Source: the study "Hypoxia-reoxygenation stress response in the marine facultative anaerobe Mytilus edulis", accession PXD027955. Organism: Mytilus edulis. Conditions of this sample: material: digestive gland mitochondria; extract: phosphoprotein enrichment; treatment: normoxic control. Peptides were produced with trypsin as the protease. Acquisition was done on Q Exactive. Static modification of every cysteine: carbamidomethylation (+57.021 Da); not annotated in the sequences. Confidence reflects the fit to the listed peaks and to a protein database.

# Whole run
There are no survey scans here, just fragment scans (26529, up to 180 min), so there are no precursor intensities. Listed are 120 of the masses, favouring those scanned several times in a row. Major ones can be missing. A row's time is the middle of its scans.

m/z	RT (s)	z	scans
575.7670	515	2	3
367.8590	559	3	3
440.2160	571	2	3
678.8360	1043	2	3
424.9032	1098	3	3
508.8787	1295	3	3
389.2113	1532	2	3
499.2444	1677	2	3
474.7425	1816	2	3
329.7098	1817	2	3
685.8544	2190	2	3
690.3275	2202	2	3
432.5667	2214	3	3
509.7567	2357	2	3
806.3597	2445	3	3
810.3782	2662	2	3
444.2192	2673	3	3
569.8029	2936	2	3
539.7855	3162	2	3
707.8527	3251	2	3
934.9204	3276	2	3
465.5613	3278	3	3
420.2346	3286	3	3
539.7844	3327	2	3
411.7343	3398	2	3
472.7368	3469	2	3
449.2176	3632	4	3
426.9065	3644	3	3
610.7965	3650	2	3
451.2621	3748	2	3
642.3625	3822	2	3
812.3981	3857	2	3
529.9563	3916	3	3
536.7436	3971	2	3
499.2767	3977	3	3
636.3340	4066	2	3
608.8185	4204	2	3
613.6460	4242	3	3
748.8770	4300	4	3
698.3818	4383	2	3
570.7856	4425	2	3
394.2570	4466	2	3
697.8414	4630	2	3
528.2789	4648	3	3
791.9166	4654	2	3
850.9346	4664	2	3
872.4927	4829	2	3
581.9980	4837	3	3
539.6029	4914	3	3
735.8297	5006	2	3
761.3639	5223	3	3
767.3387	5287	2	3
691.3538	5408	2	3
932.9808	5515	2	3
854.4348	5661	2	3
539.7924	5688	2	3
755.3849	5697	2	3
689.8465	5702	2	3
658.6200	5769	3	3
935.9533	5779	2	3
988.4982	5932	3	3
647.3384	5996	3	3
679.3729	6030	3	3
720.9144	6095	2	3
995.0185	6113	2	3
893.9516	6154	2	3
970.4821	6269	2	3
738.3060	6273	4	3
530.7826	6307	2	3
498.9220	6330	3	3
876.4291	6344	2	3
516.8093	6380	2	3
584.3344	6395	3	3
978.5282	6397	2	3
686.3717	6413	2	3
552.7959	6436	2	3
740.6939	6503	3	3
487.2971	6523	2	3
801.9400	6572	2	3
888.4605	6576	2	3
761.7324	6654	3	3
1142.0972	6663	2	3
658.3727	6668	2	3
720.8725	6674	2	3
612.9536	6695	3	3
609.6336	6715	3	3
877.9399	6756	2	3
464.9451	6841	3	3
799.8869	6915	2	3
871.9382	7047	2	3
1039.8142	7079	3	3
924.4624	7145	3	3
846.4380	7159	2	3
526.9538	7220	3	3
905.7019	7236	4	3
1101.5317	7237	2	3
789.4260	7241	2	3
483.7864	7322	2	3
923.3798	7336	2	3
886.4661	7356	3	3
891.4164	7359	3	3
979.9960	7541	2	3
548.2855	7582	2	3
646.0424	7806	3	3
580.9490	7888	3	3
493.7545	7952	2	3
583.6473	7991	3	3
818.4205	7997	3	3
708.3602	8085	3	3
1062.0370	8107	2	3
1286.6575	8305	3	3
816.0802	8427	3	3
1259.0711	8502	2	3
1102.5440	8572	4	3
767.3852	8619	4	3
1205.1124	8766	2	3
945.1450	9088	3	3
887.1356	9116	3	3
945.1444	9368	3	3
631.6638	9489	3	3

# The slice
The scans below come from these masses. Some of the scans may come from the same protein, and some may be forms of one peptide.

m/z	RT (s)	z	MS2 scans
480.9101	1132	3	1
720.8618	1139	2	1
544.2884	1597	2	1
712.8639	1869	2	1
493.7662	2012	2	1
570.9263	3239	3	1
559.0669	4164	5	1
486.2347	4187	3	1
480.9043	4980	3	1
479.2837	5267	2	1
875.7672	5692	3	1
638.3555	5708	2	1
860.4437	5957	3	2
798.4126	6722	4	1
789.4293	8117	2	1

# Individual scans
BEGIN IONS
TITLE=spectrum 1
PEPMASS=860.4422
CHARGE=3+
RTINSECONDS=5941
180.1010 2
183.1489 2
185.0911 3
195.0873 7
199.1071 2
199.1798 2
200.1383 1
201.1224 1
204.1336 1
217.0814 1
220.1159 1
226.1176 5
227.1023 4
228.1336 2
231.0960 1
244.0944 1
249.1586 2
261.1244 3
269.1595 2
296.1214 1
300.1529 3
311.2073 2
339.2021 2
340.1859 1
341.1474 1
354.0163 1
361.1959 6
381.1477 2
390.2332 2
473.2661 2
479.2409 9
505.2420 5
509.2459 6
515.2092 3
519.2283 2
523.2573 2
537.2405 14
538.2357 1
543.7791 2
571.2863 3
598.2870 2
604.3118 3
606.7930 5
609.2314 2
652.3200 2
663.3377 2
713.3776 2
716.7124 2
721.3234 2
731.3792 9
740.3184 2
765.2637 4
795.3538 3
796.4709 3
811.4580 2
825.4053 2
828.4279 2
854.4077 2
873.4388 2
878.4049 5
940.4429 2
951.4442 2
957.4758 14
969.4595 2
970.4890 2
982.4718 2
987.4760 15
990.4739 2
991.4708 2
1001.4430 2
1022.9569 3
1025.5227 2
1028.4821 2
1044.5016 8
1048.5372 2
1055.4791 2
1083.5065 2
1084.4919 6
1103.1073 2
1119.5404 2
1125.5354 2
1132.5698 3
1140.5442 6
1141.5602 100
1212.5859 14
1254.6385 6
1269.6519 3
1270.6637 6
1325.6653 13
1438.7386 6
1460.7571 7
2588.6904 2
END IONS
Fragment assignments:
361.20  y2
731.38  y5
957.48  y7
479.24  y7++
1044.50  y8
1141.56  y9
571.29  y9++
1254.64  y10
473.27  b5
987.48  b10
1212.59  b13
606.79  b13++
1325.67  b14
663.34  b14++
1438.74  b15
713.38  y5-H2O
940.44  y7-NH3
228.13  b5-H2O++
969.46  b10-H2O
598.29  b13-NH3++
185.09  int. SP
199.11  int. PE-CO
217.08  int. TD
226.12  int. PAG
227.10  int. PE
339.20  int. PAGL
340.19  int. PEL
515.21  int. PNSTD
Candidate: KVGTSPNSTDPAGLIPSPELQEWR
Confidence: 0.90

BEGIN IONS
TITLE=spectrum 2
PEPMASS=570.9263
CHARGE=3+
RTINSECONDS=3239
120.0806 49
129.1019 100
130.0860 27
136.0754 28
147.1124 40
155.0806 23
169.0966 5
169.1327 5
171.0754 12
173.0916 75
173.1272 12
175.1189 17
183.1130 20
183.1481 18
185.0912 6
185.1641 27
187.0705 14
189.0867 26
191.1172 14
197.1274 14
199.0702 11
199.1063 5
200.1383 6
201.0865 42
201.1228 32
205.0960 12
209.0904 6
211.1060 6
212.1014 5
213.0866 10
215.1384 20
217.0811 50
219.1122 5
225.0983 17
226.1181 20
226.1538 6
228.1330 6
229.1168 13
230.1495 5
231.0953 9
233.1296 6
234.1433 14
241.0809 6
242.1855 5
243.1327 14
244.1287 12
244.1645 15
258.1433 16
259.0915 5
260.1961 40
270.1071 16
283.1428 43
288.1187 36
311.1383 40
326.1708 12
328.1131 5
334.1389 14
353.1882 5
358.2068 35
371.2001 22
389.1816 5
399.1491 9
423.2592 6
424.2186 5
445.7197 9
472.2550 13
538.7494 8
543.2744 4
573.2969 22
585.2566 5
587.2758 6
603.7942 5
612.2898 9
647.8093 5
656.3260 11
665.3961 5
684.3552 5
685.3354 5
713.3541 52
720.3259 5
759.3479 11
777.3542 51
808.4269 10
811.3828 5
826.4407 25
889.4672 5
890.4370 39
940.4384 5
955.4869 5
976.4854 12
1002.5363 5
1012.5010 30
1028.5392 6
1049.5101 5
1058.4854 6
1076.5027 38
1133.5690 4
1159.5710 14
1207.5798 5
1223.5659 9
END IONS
Fragment assignments:
147.11  y1
234.14  y2
371.20  y3
472.26  y4
573.30  y5
720.33  y6
777.35  y7
389.18  y7++
890.44  y8
445.72  y8++
1076.50  y10
538.75  y10++
1223.57  y11
612.29  y11++
647.81  y12++
201.09  b2
288.12  b3
129.10  y1-H2O
130.09  y1-NH3
353.19  y3-H2O
713.35  y7-CH4SO
759.35  y7-H2O
826.44  y8-CH4SO
955.49  y9-CH4SO
1012.50  y10-CH4SO
1058.49  y10-H2O
1159.57  y11-CH4SO
270.11  b3-H2O
399.15  b4-H2O
173.09  a2
334.14  int. FGE
120.08  immonium F
Candidate: AESEAFGELGM[Oxidation]TTHSK
Confidence: 0.99

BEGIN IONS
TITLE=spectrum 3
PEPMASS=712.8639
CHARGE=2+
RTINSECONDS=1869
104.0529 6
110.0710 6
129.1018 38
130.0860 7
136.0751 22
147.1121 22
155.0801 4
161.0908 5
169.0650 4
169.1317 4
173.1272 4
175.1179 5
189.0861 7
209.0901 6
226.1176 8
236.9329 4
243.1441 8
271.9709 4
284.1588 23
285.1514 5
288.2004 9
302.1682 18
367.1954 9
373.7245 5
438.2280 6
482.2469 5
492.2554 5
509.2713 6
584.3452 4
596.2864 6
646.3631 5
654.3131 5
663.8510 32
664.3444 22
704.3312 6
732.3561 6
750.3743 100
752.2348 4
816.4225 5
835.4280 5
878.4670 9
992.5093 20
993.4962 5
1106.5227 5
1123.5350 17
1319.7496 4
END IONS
Fragment assignments:
147.11  y1
367.20  y3
438.23  y4
509.27  y5
750.37  y8
878.47  y9
992.51  y10
189.09  b2
302.17  b3
129.10  y1-H2O
130.09  y1-NH3
732.36  y8-H2O
1106.52  y11-NH3
284.16  b3-H2O
161.09  a2
155.08  int. PG
243.14  int. NK
104.05  immonium M
136.08  immonium Y
Candidate: TSLMNKPGSAAGYK
Confidence: 0.99

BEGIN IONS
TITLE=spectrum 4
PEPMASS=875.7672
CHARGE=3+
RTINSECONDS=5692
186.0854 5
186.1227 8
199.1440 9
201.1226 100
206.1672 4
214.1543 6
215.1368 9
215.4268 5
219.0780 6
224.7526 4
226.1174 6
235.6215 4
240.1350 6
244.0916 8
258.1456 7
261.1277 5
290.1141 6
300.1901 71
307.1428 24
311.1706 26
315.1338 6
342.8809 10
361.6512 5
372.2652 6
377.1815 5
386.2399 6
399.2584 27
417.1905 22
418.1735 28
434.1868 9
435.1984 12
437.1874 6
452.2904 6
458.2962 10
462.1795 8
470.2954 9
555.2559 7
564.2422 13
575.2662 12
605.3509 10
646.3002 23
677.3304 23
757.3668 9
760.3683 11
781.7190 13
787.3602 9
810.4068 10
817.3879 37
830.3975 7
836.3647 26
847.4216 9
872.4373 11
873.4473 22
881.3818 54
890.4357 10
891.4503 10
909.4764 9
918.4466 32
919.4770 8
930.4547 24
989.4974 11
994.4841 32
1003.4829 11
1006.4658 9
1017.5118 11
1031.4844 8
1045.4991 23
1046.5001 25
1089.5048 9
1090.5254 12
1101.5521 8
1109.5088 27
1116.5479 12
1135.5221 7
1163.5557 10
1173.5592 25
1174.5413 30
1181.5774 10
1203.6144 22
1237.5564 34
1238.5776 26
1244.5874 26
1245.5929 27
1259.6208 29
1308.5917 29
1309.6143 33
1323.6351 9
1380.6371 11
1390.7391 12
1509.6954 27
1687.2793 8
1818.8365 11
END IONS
Fragment assignments:
307.14  y2
435.20  y3
564.24  y4
677.33  y5
881.38  y7
555.26  y9++
1237.56  y11
1308.59  y12
201.12  b2
300.19  b3
399.26  b4
470.30  b5
1203.61  b12
290.11  y2-NH3
417.19  y3-H2O
418.17  y3-NH3
760.37  y6-CH4SO
817.39  y7-CH4SO
1045.50  y9-CH4SO
1173.56  y11-CH4SO
1244.59  y12-CH4SO
1818.84  y17-CH4SO
452.29  b5-H2O
240.14  int. VAS-H2O
244.09  int. GAD
258.15  int. VAS
462.18  int. PGCF
575.27  int. PGCFI
646.30  int. PGCFIA
1046.50  y9-CH4SO iso1
1245.59  y12-CH4SO iso1
Candidate: SIVVASGKPGCFIAGADIGM[Oxidation]LEQCK at M+1
Confidence: 0.99

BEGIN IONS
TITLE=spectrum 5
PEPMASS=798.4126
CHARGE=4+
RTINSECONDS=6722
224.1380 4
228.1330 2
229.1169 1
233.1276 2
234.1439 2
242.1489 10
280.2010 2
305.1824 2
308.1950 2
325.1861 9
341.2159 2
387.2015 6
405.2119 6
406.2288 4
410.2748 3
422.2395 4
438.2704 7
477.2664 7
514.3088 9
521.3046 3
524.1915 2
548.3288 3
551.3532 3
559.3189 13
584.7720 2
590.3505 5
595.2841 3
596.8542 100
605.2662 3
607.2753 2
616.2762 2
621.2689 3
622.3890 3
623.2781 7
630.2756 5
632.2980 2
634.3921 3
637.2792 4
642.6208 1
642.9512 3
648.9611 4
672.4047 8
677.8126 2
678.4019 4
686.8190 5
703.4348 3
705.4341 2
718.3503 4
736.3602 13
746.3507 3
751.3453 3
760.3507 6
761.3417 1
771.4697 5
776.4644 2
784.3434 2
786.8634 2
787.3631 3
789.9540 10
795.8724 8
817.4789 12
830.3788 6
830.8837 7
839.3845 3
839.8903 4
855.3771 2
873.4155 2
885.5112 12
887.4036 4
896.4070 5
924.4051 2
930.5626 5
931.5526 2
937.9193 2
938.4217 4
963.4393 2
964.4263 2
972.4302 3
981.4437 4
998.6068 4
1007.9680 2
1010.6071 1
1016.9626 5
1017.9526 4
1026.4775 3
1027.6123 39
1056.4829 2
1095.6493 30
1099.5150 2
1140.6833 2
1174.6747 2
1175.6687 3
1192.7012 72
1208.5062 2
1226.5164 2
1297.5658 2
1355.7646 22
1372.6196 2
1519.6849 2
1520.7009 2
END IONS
Fragment assignments:
234.14  y2
305.18  y3
406.23  y4
477.27  y5
590.35  y6
703.43  y7
817.48  y8
930.56  y9
1027.61  y10
514.31  y10++
1140.68  y11
229.12  b2
623.28  b5
736.36  b6
1099.52  b9
630.28  b10++
1372.62  b11
686.82  b11++
1519.68  b12
760.35  b12++
795.87  b13++
839.38  b14++
896.41  b15++
605.27  b5-H2O
718.35  b6-H2O
621.27  b10-H2O++
677.81  b11-H2O++
751.35  b12-H2O++
786.86  b13-H2O++
787.36  b13-NH3++
830.38  b14-H2O++
887.40  b15-H2O++
937.92  b16-H2O++
938.42  b16-NH3++
981.44  b17-H2O++
1016.96  b18-H2O++
595.28  a5
325.19  int. PIN
341.22  int. INL
438.27  int. LPIN
524.19  int. PEHC
551.35  int. PINLI
622.39  int. PINLIA
637.28  int. PEHCI
784.34  int. PEHCIF
830.88  b14-H2O++ iso1
839.89  b14++ iso1
1520.70  b12 iso1
Candidate: EVEQHIPEHCIFASNTSALPINLIATASK
Confidence: 0.99
Probably mixed in: QIYPPINVLPSLSR, charge 2, m/z 798.96; its peaks: b2 242.15, b3 405.21, y5 559.32, y6 672.40, y7 771.47, y8 885.51, y10 1095.65, y11 1192.70, y12 1355.76

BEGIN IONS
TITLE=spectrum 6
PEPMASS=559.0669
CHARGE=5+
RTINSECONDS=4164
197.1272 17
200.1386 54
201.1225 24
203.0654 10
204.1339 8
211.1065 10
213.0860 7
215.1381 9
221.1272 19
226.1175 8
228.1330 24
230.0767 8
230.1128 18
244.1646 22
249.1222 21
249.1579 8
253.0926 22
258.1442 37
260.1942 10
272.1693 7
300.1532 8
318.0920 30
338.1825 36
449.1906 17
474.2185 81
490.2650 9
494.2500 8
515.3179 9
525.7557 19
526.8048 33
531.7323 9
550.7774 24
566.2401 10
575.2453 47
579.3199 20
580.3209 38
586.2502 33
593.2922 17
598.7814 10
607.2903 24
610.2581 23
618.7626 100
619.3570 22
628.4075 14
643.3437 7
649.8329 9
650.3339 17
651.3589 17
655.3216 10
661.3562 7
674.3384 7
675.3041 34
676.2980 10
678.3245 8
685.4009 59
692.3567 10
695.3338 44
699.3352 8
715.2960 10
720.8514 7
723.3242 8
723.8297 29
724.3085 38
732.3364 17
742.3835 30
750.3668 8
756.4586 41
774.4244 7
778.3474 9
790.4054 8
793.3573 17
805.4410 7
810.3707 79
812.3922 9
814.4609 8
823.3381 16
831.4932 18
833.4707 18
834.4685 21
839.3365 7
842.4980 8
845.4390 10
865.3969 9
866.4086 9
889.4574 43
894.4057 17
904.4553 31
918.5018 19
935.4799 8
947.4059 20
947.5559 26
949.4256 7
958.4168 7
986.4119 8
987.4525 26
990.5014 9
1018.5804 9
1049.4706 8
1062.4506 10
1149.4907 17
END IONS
Fragment assignments: -
Candidate: unassigned

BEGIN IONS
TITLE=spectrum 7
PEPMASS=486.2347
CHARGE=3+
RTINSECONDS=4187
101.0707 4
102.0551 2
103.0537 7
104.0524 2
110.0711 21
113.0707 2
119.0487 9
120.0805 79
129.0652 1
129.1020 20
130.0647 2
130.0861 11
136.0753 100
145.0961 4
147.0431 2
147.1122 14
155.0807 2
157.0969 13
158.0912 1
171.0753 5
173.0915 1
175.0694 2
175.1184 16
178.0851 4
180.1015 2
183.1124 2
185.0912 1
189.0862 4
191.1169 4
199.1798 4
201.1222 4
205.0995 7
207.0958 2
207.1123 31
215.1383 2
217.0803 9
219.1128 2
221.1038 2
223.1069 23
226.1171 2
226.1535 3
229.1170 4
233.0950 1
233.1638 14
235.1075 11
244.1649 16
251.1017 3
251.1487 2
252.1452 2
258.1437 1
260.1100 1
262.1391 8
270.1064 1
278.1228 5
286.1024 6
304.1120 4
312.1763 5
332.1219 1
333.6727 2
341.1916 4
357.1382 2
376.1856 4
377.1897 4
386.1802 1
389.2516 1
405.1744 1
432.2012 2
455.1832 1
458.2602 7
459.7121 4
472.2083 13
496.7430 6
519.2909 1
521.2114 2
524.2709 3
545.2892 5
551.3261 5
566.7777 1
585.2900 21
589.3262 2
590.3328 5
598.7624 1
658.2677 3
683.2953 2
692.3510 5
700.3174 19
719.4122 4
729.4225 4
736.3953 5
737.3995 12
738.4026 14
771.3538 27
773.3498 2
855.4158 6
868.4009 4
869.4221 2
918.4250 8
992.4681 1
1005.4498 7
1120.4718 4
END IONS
Fragment assignments:
147.11  y1
262.14  y2
458.26  y4
545.29  y5
692.35  y6
855.42  y7
992.47  y8
496.74  y8++
598.76  y10++
129.10  y1-H2O
130.09  y1-NH3
233.16  a2
104.05  immonium M
110.07  immonium H
120.08  immonium F
136.08  immonium Y
Candidate: FIGM[Oxidation]HYFSPVDK
Confidence: 0.99

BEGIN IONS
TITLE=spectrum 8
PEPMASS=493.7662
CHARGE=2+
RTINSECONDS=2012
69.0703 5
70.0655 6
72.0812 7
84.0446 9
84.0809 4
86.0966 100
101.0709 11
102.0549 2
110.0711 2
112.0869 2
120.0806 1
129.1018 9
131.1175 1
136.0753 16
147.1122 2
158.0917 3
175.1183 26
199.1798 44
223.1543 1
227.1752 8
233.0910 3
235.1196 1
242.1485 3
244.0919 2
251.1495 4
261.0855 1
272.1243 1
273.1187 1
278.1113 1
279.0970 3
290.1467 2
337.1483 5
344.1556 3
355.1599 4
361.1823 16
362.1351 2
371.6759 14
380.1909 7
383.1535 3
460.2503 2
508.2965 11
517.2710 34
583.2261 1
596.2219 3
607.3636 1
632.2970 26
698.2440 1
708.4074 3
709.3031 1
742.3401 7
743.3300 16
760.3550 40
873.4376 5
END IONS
Fragment assignments:
175.12  y1
290.15  y2
361.18  y3
460.25  y4
517.27  y5
632.30  y6
760.36  y7
873.44  y8
227.18  b2
158.09  y1-NH3
273.12  y2-NH3
344.16  y3-NH3
742.34  y7-H2O
743.33  y7-NH3
371.68  y7-H2O++
199.18  a2
242.15  int. IQ
244.09  int. QD
272.12  int. DGV
72.08  immonium V
84.04  immonium Q-NH3
86.10  immonium L/I
101.07  immonium Q
112.09  immonium R-NH3
Candidate: IIQDGVADR
Confidence: 0.99

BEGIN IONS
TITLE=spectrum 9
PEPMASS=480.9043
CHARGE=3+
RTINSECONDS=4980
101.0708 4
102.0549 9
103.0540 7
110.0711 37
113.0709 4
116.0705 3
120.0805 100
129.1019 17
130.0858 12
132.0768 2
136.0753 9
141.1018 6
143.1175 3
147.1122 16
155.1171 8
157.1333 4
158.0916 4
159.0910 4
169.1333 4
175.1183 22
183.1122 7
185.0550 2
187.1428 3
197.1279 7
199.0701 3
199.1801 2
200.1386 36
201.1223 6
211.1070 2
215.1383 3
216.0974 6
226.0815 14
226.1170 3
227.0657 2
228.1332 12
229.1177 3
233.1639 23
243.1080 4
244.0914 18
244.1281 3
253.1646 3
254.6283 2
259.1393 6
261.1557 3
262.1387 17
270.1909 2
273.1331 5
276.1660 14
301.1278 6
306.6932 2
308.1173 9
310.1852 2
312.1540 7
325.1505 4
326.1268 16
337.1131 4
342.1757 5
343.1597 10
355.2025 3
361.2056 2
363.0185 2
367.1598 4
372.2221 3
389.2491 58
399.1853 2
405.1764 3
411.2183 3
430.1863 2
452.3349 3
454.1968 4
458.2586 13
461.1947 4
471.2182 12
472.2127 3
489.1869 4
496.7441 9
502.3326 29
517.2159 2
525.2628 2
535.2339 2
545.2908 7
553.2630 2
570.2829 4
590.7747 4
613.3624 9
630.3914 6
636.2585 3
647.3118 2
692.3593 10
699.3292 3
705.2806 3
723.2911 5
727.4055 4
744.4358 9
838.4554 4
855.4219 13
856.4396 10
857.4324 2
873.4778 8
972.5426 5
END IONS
Relative to scan 7, this peptide measures about 15.99 Da lighter. Shared peaks include that scan's y1, y2, y4, y5, y6, y7 and y8++. Shifted by that mass, divided by the ion's charge: that scan's y10++ to 590.77.
Fragment assignments:
147.11  y1
262.14  y2
361.21  y3
458.26  y4
545.29  y5
692.36  y6
855.42  y7
496.74  y8++
590.77  y10++
647.31  y11++
261.16  b2
129.10  y1-H2O
130.09  y1-NH3
244.13  y2-H2O
553.26  y9-H2O++
233.16  a2
312.15  int. PVD
326.13  int. GMH
399.19  int. SPVD
489.19  int. GMHY
110.07  immonium H
120.08  immonium F
136.08  immonium Y
Candidate: FIGMHYFSPVDK
Confidence: 0.99
Probably mixed in: NINEVENQILTR, charge 3, m/z 481.59; its peaks: y1 175.12, b2 228.13, y2 276.17, b3 342.18, y3 389.25, b4 471.22, y4 502.33, b5 570.28, y5 630.39, b6 699.33, y6 744.44, y7 873.48, y8 972.54

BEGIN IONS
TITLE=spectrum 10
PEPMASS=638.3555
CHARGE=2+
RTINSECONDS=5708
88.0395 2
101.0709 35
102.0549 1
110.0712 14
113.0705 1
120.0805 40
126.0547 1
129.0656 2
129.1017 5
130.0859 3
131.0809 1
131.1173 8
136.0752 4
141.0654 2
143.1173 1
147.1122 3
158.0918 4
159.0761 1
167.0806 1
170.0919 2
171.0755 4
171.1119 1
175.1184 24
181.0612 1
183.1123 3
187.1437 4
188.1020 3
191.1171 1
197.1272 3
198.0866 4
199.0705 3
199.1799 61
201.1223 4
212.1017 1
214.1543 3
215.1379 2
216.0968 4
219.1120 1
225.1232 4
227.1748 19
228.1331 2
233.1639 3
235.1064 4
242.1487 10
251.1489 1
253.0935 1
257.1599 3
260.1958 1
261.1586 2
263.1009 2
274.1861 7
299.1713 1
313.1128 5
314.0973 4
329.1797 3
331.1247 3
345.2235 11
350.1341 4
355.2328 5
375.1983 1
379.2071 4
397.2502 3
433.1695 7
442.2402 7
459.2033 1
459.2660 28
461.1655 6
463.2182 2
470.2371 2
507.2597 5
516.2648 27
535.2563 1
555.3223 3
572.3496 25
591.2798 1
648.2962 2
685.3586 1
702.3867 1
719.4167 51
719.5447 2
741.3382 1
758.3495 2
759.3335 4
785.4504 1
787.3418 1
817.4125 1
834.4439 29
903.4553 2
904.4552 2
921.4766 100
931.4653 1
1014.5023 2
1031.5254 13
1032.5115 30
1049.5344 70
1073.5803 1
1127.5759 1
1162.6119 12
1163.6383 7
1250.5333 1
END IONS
Fragment assignments:
175.12  y1
274.19  y2
345.22  y3
459.27  y4
572.35  y5
719.42  y6
834.44  y7
921.48  y8
1049.53  y9
1162.61  y10
227.17  b2
355.23  b3
158.09  y1-NH3
257.16  y2-NH3
442.24  y4-NH3
555.32  y5-NH3
702.39  y6-NH3
817.41  y7-NH3
904.46  y8-NH3
1031.53  y9-H2O
1032.51  y9-NH3
516.26  y9-H2O++
199.18  a2
143.12  int. AV-CO
171.11  int. AV
188.10  int. QS-CO
198.09  int. QS-H2O
214.15  int. LQ-CO
216.10  int. QS
228.13  int. LN
233.16  int. FL-CO
235.11  int. DF-CO
242.15  int. LQ
261.16  int. FL
263.10  int. DF
299.17  int. LNA
313.11  int. QSD-H2O
329.18  int. LQS
331.12  int. QSD
350.13  int. SDF
375.20  int. FLN
463.22  int. SDFL
88.04  immonium D
101.07  immonium Q
120.08  immonium F
Candidate: ILQSDFLNAVR
Confidence: 0.99

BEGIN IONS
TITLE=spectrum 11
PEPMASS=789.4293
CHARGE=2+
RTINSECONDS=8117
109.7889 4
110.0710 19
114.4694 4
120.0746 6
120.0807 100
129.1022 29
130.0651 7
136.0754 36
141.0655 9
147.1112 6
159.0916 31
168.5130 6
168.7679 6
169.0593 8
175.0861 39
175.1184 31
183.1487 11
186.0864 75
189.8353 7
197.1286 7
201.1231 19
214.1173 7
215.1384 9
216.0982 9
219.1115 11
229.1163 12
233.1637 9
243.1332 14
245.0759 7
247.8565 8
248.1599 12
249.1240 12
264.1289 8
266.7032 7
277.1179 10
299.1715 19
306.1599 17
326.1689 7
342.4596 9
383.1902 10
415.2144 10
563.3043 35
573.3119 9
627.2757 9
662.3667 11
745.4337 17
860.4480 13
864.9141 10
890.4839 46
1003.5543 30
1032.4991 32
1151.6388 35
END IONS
Fragment assignments:
147.11  y1
248.16  y2
563.30  y5
662.37  y6
890.48  y8
1003.55  y9
186.09  b2
299.17  b3
129.10  y1-H2O
169.06  b2-NH3
415.21  int. DIVS
120.08  immonium F
Candidate: ANLEFIDIVSIDTK
Confidence: 0.90

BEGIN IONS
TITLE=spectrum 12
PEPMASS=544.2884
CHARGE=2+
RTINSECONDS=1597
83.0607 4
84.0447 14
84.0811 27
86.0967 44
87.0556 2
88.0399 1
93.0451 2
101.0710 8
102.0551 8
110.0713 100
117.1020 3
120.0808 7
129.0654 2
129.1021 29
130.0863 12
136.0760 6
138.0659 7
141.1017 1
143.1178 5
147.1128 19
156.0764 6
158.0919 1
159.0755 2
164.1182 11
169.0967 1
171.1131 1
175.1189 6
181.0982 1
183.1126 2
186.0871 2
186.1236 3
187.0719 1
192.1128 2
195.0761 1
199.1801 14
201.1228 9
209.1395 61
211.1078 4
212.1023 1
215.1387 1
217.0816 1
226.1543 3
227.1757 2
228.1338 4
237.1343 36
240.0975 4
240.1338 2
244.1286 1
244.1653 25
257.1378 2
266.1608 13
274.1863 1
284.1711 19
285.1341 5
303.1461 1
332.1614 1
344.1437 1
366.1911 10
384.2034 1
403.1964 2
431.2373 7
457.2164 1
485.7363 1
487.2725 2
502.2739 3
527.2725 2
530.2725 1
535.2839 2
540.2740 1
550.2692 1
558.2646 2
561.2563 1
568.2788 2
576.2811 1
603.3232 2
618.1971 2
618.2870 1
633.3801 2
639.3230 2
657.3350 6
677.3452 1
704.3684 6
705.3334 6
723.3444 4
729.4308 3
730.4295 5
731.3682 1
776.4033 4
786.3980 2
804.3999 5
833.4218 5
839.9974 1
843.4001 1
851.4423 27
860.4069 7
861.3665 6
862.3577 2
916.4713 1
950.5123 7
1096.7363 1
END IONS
Fragment assignments:
147.11  y1
284.17  y2
431.24  y3
502.27  y4
603.32  y5
704.37  y6
851.44  y7
950.51  y8
237.13  b2
384.20  b3
657.34  b6
804.40  b7
129.10  y1-H2O
130.09  y1-NH3
266.16  y2-H2O
833.42  y7-H2O
366.19  b3-H2O
568.28  b5-H2O
639.32  b6-H2O
786.40  b7-H2O
209.14  a2
776.40  a7
535.28  precursor-H2O++
257.14  int. FH-CO
285.13  int. FH
457.22  int. TAFH
84.08  immonium K-NH3
110.07  immonium H
120.08  immonium F
Candidate: HVFTTAFHK
Confidence: 0.99

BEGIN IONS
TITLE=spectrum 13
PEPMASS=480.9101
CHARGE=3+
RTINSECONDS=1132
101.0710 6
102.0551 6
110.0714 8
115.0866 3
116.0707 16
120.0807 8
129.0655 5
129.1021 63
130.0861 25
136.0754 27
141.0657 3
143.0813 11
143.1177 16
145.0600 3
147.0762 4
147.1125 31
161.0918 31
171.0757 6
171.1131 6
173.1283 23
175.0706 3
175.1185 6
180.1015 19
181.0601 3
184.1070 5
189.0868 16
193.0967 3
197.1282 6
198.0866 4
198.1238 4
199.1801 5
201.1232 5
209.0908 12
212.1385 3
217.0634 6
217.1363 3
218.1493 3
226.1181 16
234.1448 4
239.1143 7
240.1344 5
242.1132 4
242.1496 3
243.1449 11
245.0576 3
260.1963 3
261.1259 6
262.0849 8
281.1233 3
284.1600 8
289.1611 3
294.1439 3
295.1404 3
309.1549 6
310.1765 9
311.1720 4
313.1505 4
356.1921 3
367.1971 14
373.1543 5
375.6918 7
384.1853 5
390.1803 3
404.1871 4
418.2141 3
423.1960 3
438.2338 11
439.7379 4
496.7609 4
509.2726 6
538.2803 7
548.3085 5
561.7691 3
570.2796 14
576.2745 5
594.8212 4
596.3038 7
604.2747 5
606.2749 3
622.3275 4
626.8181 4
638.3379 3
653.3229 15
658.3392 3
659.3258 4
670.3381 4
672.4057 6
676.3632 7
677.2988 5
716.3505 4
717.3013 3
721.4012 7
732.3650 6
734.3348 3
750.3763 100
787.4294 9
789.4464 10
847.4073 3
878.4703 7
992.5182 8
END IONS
Against scan 3, this peptide measures about 16.00 Da heavier. Recurring here: that scan's b2, y1, y3, y4, y5, y8, y9 and y10.
Fragment assignments:
147.11  y1
310.18  y2
367.20  y3
438.23  y4
509.27  y5
596.30  y6
653.32  y7
750.38  y8
375.69  y8++
878.47  y9
439.74  y9++
992.52  y10
496.76  y10++
570.28  y11++
626.82  y12++
418.21  y12+++
670.34  y13++
189.09  b2
129.10  y1-H2O
130.09  y1-NH3
147.08  y2-NH3++
732.37  y8-H2O
538.28  y11-CH4SO++
561.77  y11-NH3++
594.82  y12-CH4SO++
638.34  y13-CH4SO++
171.08  b2-H2O
284.16  b3-H2O
161.09  a2
101.07  int. AG-CO
115.09  int. AA-CO
129.07  int. AG
143.08  int. AA
145.06  int. GS
173.13  int. SL-CO
201.12  int. SL
242.11  int. PGS
243.14  int. NK
261.13  int. LM[Oxidation]
262.08  int. M[Oxidation]N
313.15  int. PGSA
384.19  int. PGSAA
390.18  int. M[Oxidation]NK
136.08  immonium Y
Candidate: TSLM[Oxidation]NKPGSAAGYK
Confidence: 0.99

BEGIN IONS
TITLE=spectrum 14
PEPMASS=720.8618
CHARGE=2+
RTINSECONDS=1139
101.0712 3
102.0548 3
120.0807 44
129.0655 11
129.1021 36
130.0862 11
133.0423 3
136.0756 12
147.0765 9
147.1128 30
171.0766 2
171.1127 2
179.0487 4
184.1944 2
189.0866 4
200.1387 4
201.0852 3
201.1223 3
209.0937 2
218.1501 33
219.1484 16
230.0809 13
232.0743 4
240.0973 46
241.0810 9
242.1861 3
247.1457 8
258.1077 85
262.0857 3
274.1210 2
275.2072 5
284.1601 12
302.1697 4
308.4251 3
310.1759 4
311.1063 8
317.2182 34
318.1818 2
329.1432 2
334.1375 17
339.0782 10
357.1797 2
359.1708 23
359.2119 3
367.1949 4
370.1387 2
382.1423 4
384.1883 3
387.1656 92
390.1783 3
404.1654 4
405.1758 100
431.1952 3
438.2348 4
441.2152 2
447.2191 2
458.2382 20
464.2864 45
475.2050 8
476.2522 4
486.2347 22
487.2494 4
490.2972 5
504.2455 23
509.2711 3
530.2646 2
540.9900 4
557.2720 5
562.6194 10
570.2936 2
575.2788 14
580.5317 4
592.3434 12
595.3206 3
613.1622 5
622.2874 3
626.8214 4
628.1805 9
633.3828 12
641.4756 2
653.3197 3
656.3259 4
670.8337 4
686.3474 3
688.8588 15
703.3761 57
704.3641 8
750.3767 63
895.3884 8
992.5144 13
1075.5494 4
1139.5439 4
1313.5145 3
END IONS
Same neutral mass as scan 13, in a different charge state and at about the same time. Shared peaks include that scan's y2, y3, y4, y5, y7, y8, y10 and y12++.
Fragment assignments:
147.11  y1
310.18  y2
367.19  y3
438.23  y4
509.27  y5
653.32  y7
750.38  y8
992.51  y10
1139.54  y11
626.82  y12++
189.09  b2
302.17  b3
129.10  y1-H2O
130.09  y1-NH3
1075.55  y11-CH4SO
171.08  b2-H2O
284.16  b3-H2O
431.20  b4-H2O
557.27  b12-H2O++
688.86  precursor-CH4SO++
136.08  immonium Y
Candidate: TSLM[Oxidation]NKPGSAAGYK
Confidence: 0.99

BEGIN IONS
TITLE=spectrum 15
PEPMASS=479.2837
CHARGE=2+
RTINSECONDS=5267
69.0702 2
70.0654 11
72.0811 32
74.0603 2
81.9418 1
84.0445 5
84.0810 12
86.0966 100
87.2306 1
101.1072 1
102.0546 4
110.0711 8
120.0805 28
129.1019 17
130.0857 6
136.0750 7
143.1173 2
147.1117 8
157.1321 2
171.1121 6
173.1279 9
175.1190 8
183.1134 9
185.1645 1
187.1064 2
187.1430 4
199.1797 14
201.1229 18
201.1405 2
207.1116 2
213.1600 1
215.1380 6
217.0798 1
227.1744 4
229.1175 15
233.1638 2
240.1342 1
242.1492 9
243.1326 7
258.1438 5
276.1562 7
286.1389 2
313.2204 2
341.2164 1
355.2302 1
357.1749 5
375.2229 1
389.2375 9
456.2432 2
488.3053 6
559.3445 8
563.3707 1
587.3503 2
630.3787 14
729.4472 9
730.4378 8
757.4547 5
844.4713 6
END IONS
Fragment assignments:
147.11  y1
276.16  y2
389.24  y3
488.31  y4
559.34  y5
630.38  y6
729.45  y7
844.47  y8
229.12  b2
129.10  y1-H2O
130.09  y1-NH3
258.14  y2-H2O
201.12  a2
143.12  int. VA-CO
171.11  int. VA
185.16  int. VL-CO
213.16  int. VL
215.14  int. LE-CO
242.15  int. VAA
243.13  int. LE
286.14  int. DVA
341.22  int. VAAV
355.23  int. AAVL
357.17  int. DVAA
72.08  immonium V
84.04  immonium E-H2O
84.08  immonium K-NH3
86.10  immonium L/I
101.11  immonium K
102.05  immonium E
Candidate: LDVAAVLEK
Confidence: 0.99

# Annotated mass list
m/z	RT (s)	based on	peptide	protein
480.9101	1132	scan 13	TSLM[Oxidation]NKPGSAAGYK	enoyl-CoA hydratase (A0A8S3RDS9)
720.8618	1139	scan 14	TSLM[Oxidation]NKPGSAAGYK	enoyl-CoA hydratase (A0A8S3RDS9)
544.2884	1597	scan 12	HVFTTAFHK	Neurotransmitter-gated ion-channel ligand-binding domain-containing protein (A0A8S3RPW3)
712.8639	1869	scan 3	TSLMNKPGSAAGYK	enoyl-CoA hydratase (A0A8S3RDS9)
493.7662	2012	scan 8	IIQDGVADR	LIN7 (A0A8S3U9Q6)
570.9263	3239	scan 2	AESEAFGELGM[Oxidation]TTHSK	enoyl-CoA hydratase (A0A8S3RDS9)
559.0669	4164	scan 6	unassigned	-
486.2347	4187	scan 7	FIGM[Oxidation]HYFSPVDK	enoyl-CoA hydratase (A0A8S3RDS9)
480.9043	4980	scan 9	FIGMHYFSPVDK	enoyl-CoA hydratase (A0A8S3RDS9)
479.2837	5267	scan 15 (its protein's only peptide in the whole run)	LDVAAVLEK	Netrin receptor UNC5 (A0A8S3SWK4) (rests on one peptide)
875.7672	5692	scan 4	SIVVASGKPGCFIAGADIGM[Oxidation]LEQCK at M+1	enoyl-CoA hydratase (A0A8S3RDS9)
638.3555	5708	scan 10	ILQSDFLNAVR	LIN7 (A0A8S3U9Q6)
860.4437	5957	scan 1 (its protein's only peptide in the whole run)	KVGTSPNSTDPAGLIPSPELQEWR	Glutathione synthetase (A0A8S3QSP1) (rests on one peptide)
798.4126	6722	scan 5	EVEQHIPEHCIFASNTSALPINLIATASK	enoyl-CoA hydratase (A0A8S3RDS9)
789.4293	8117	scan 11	ANLEFIDIVSIDTK	Neurotransmitter-gated ion-channel ligand-binding domain-containing protein (A0A8S3RPW3)

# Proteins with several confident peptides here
- Scans 2, 3, 4, 5, 7, 9, 13 and 14: 5 peptides of enoyl-CoA hydratase (MEDL_21747, A0A8S3RDS9). These scans cover residues 86-110, 309-338, 462-490 and 495-506 of its 722 residues.
- Scans 8 and 10: 2 peptides of LIN7 (MEDL_50018, A0A8S3U9Q6). These scans cover residues 35-45 and 116-124 of its 191 residues.
- Scans 11 and 12: 2 peptides of Neurotransmitter-gated ion-channel ligand-binding domain-containing protein (MEDL_24482, A0A8S3RPW3). These scans cover residues 25-33 and 52-65 of its 280 residues.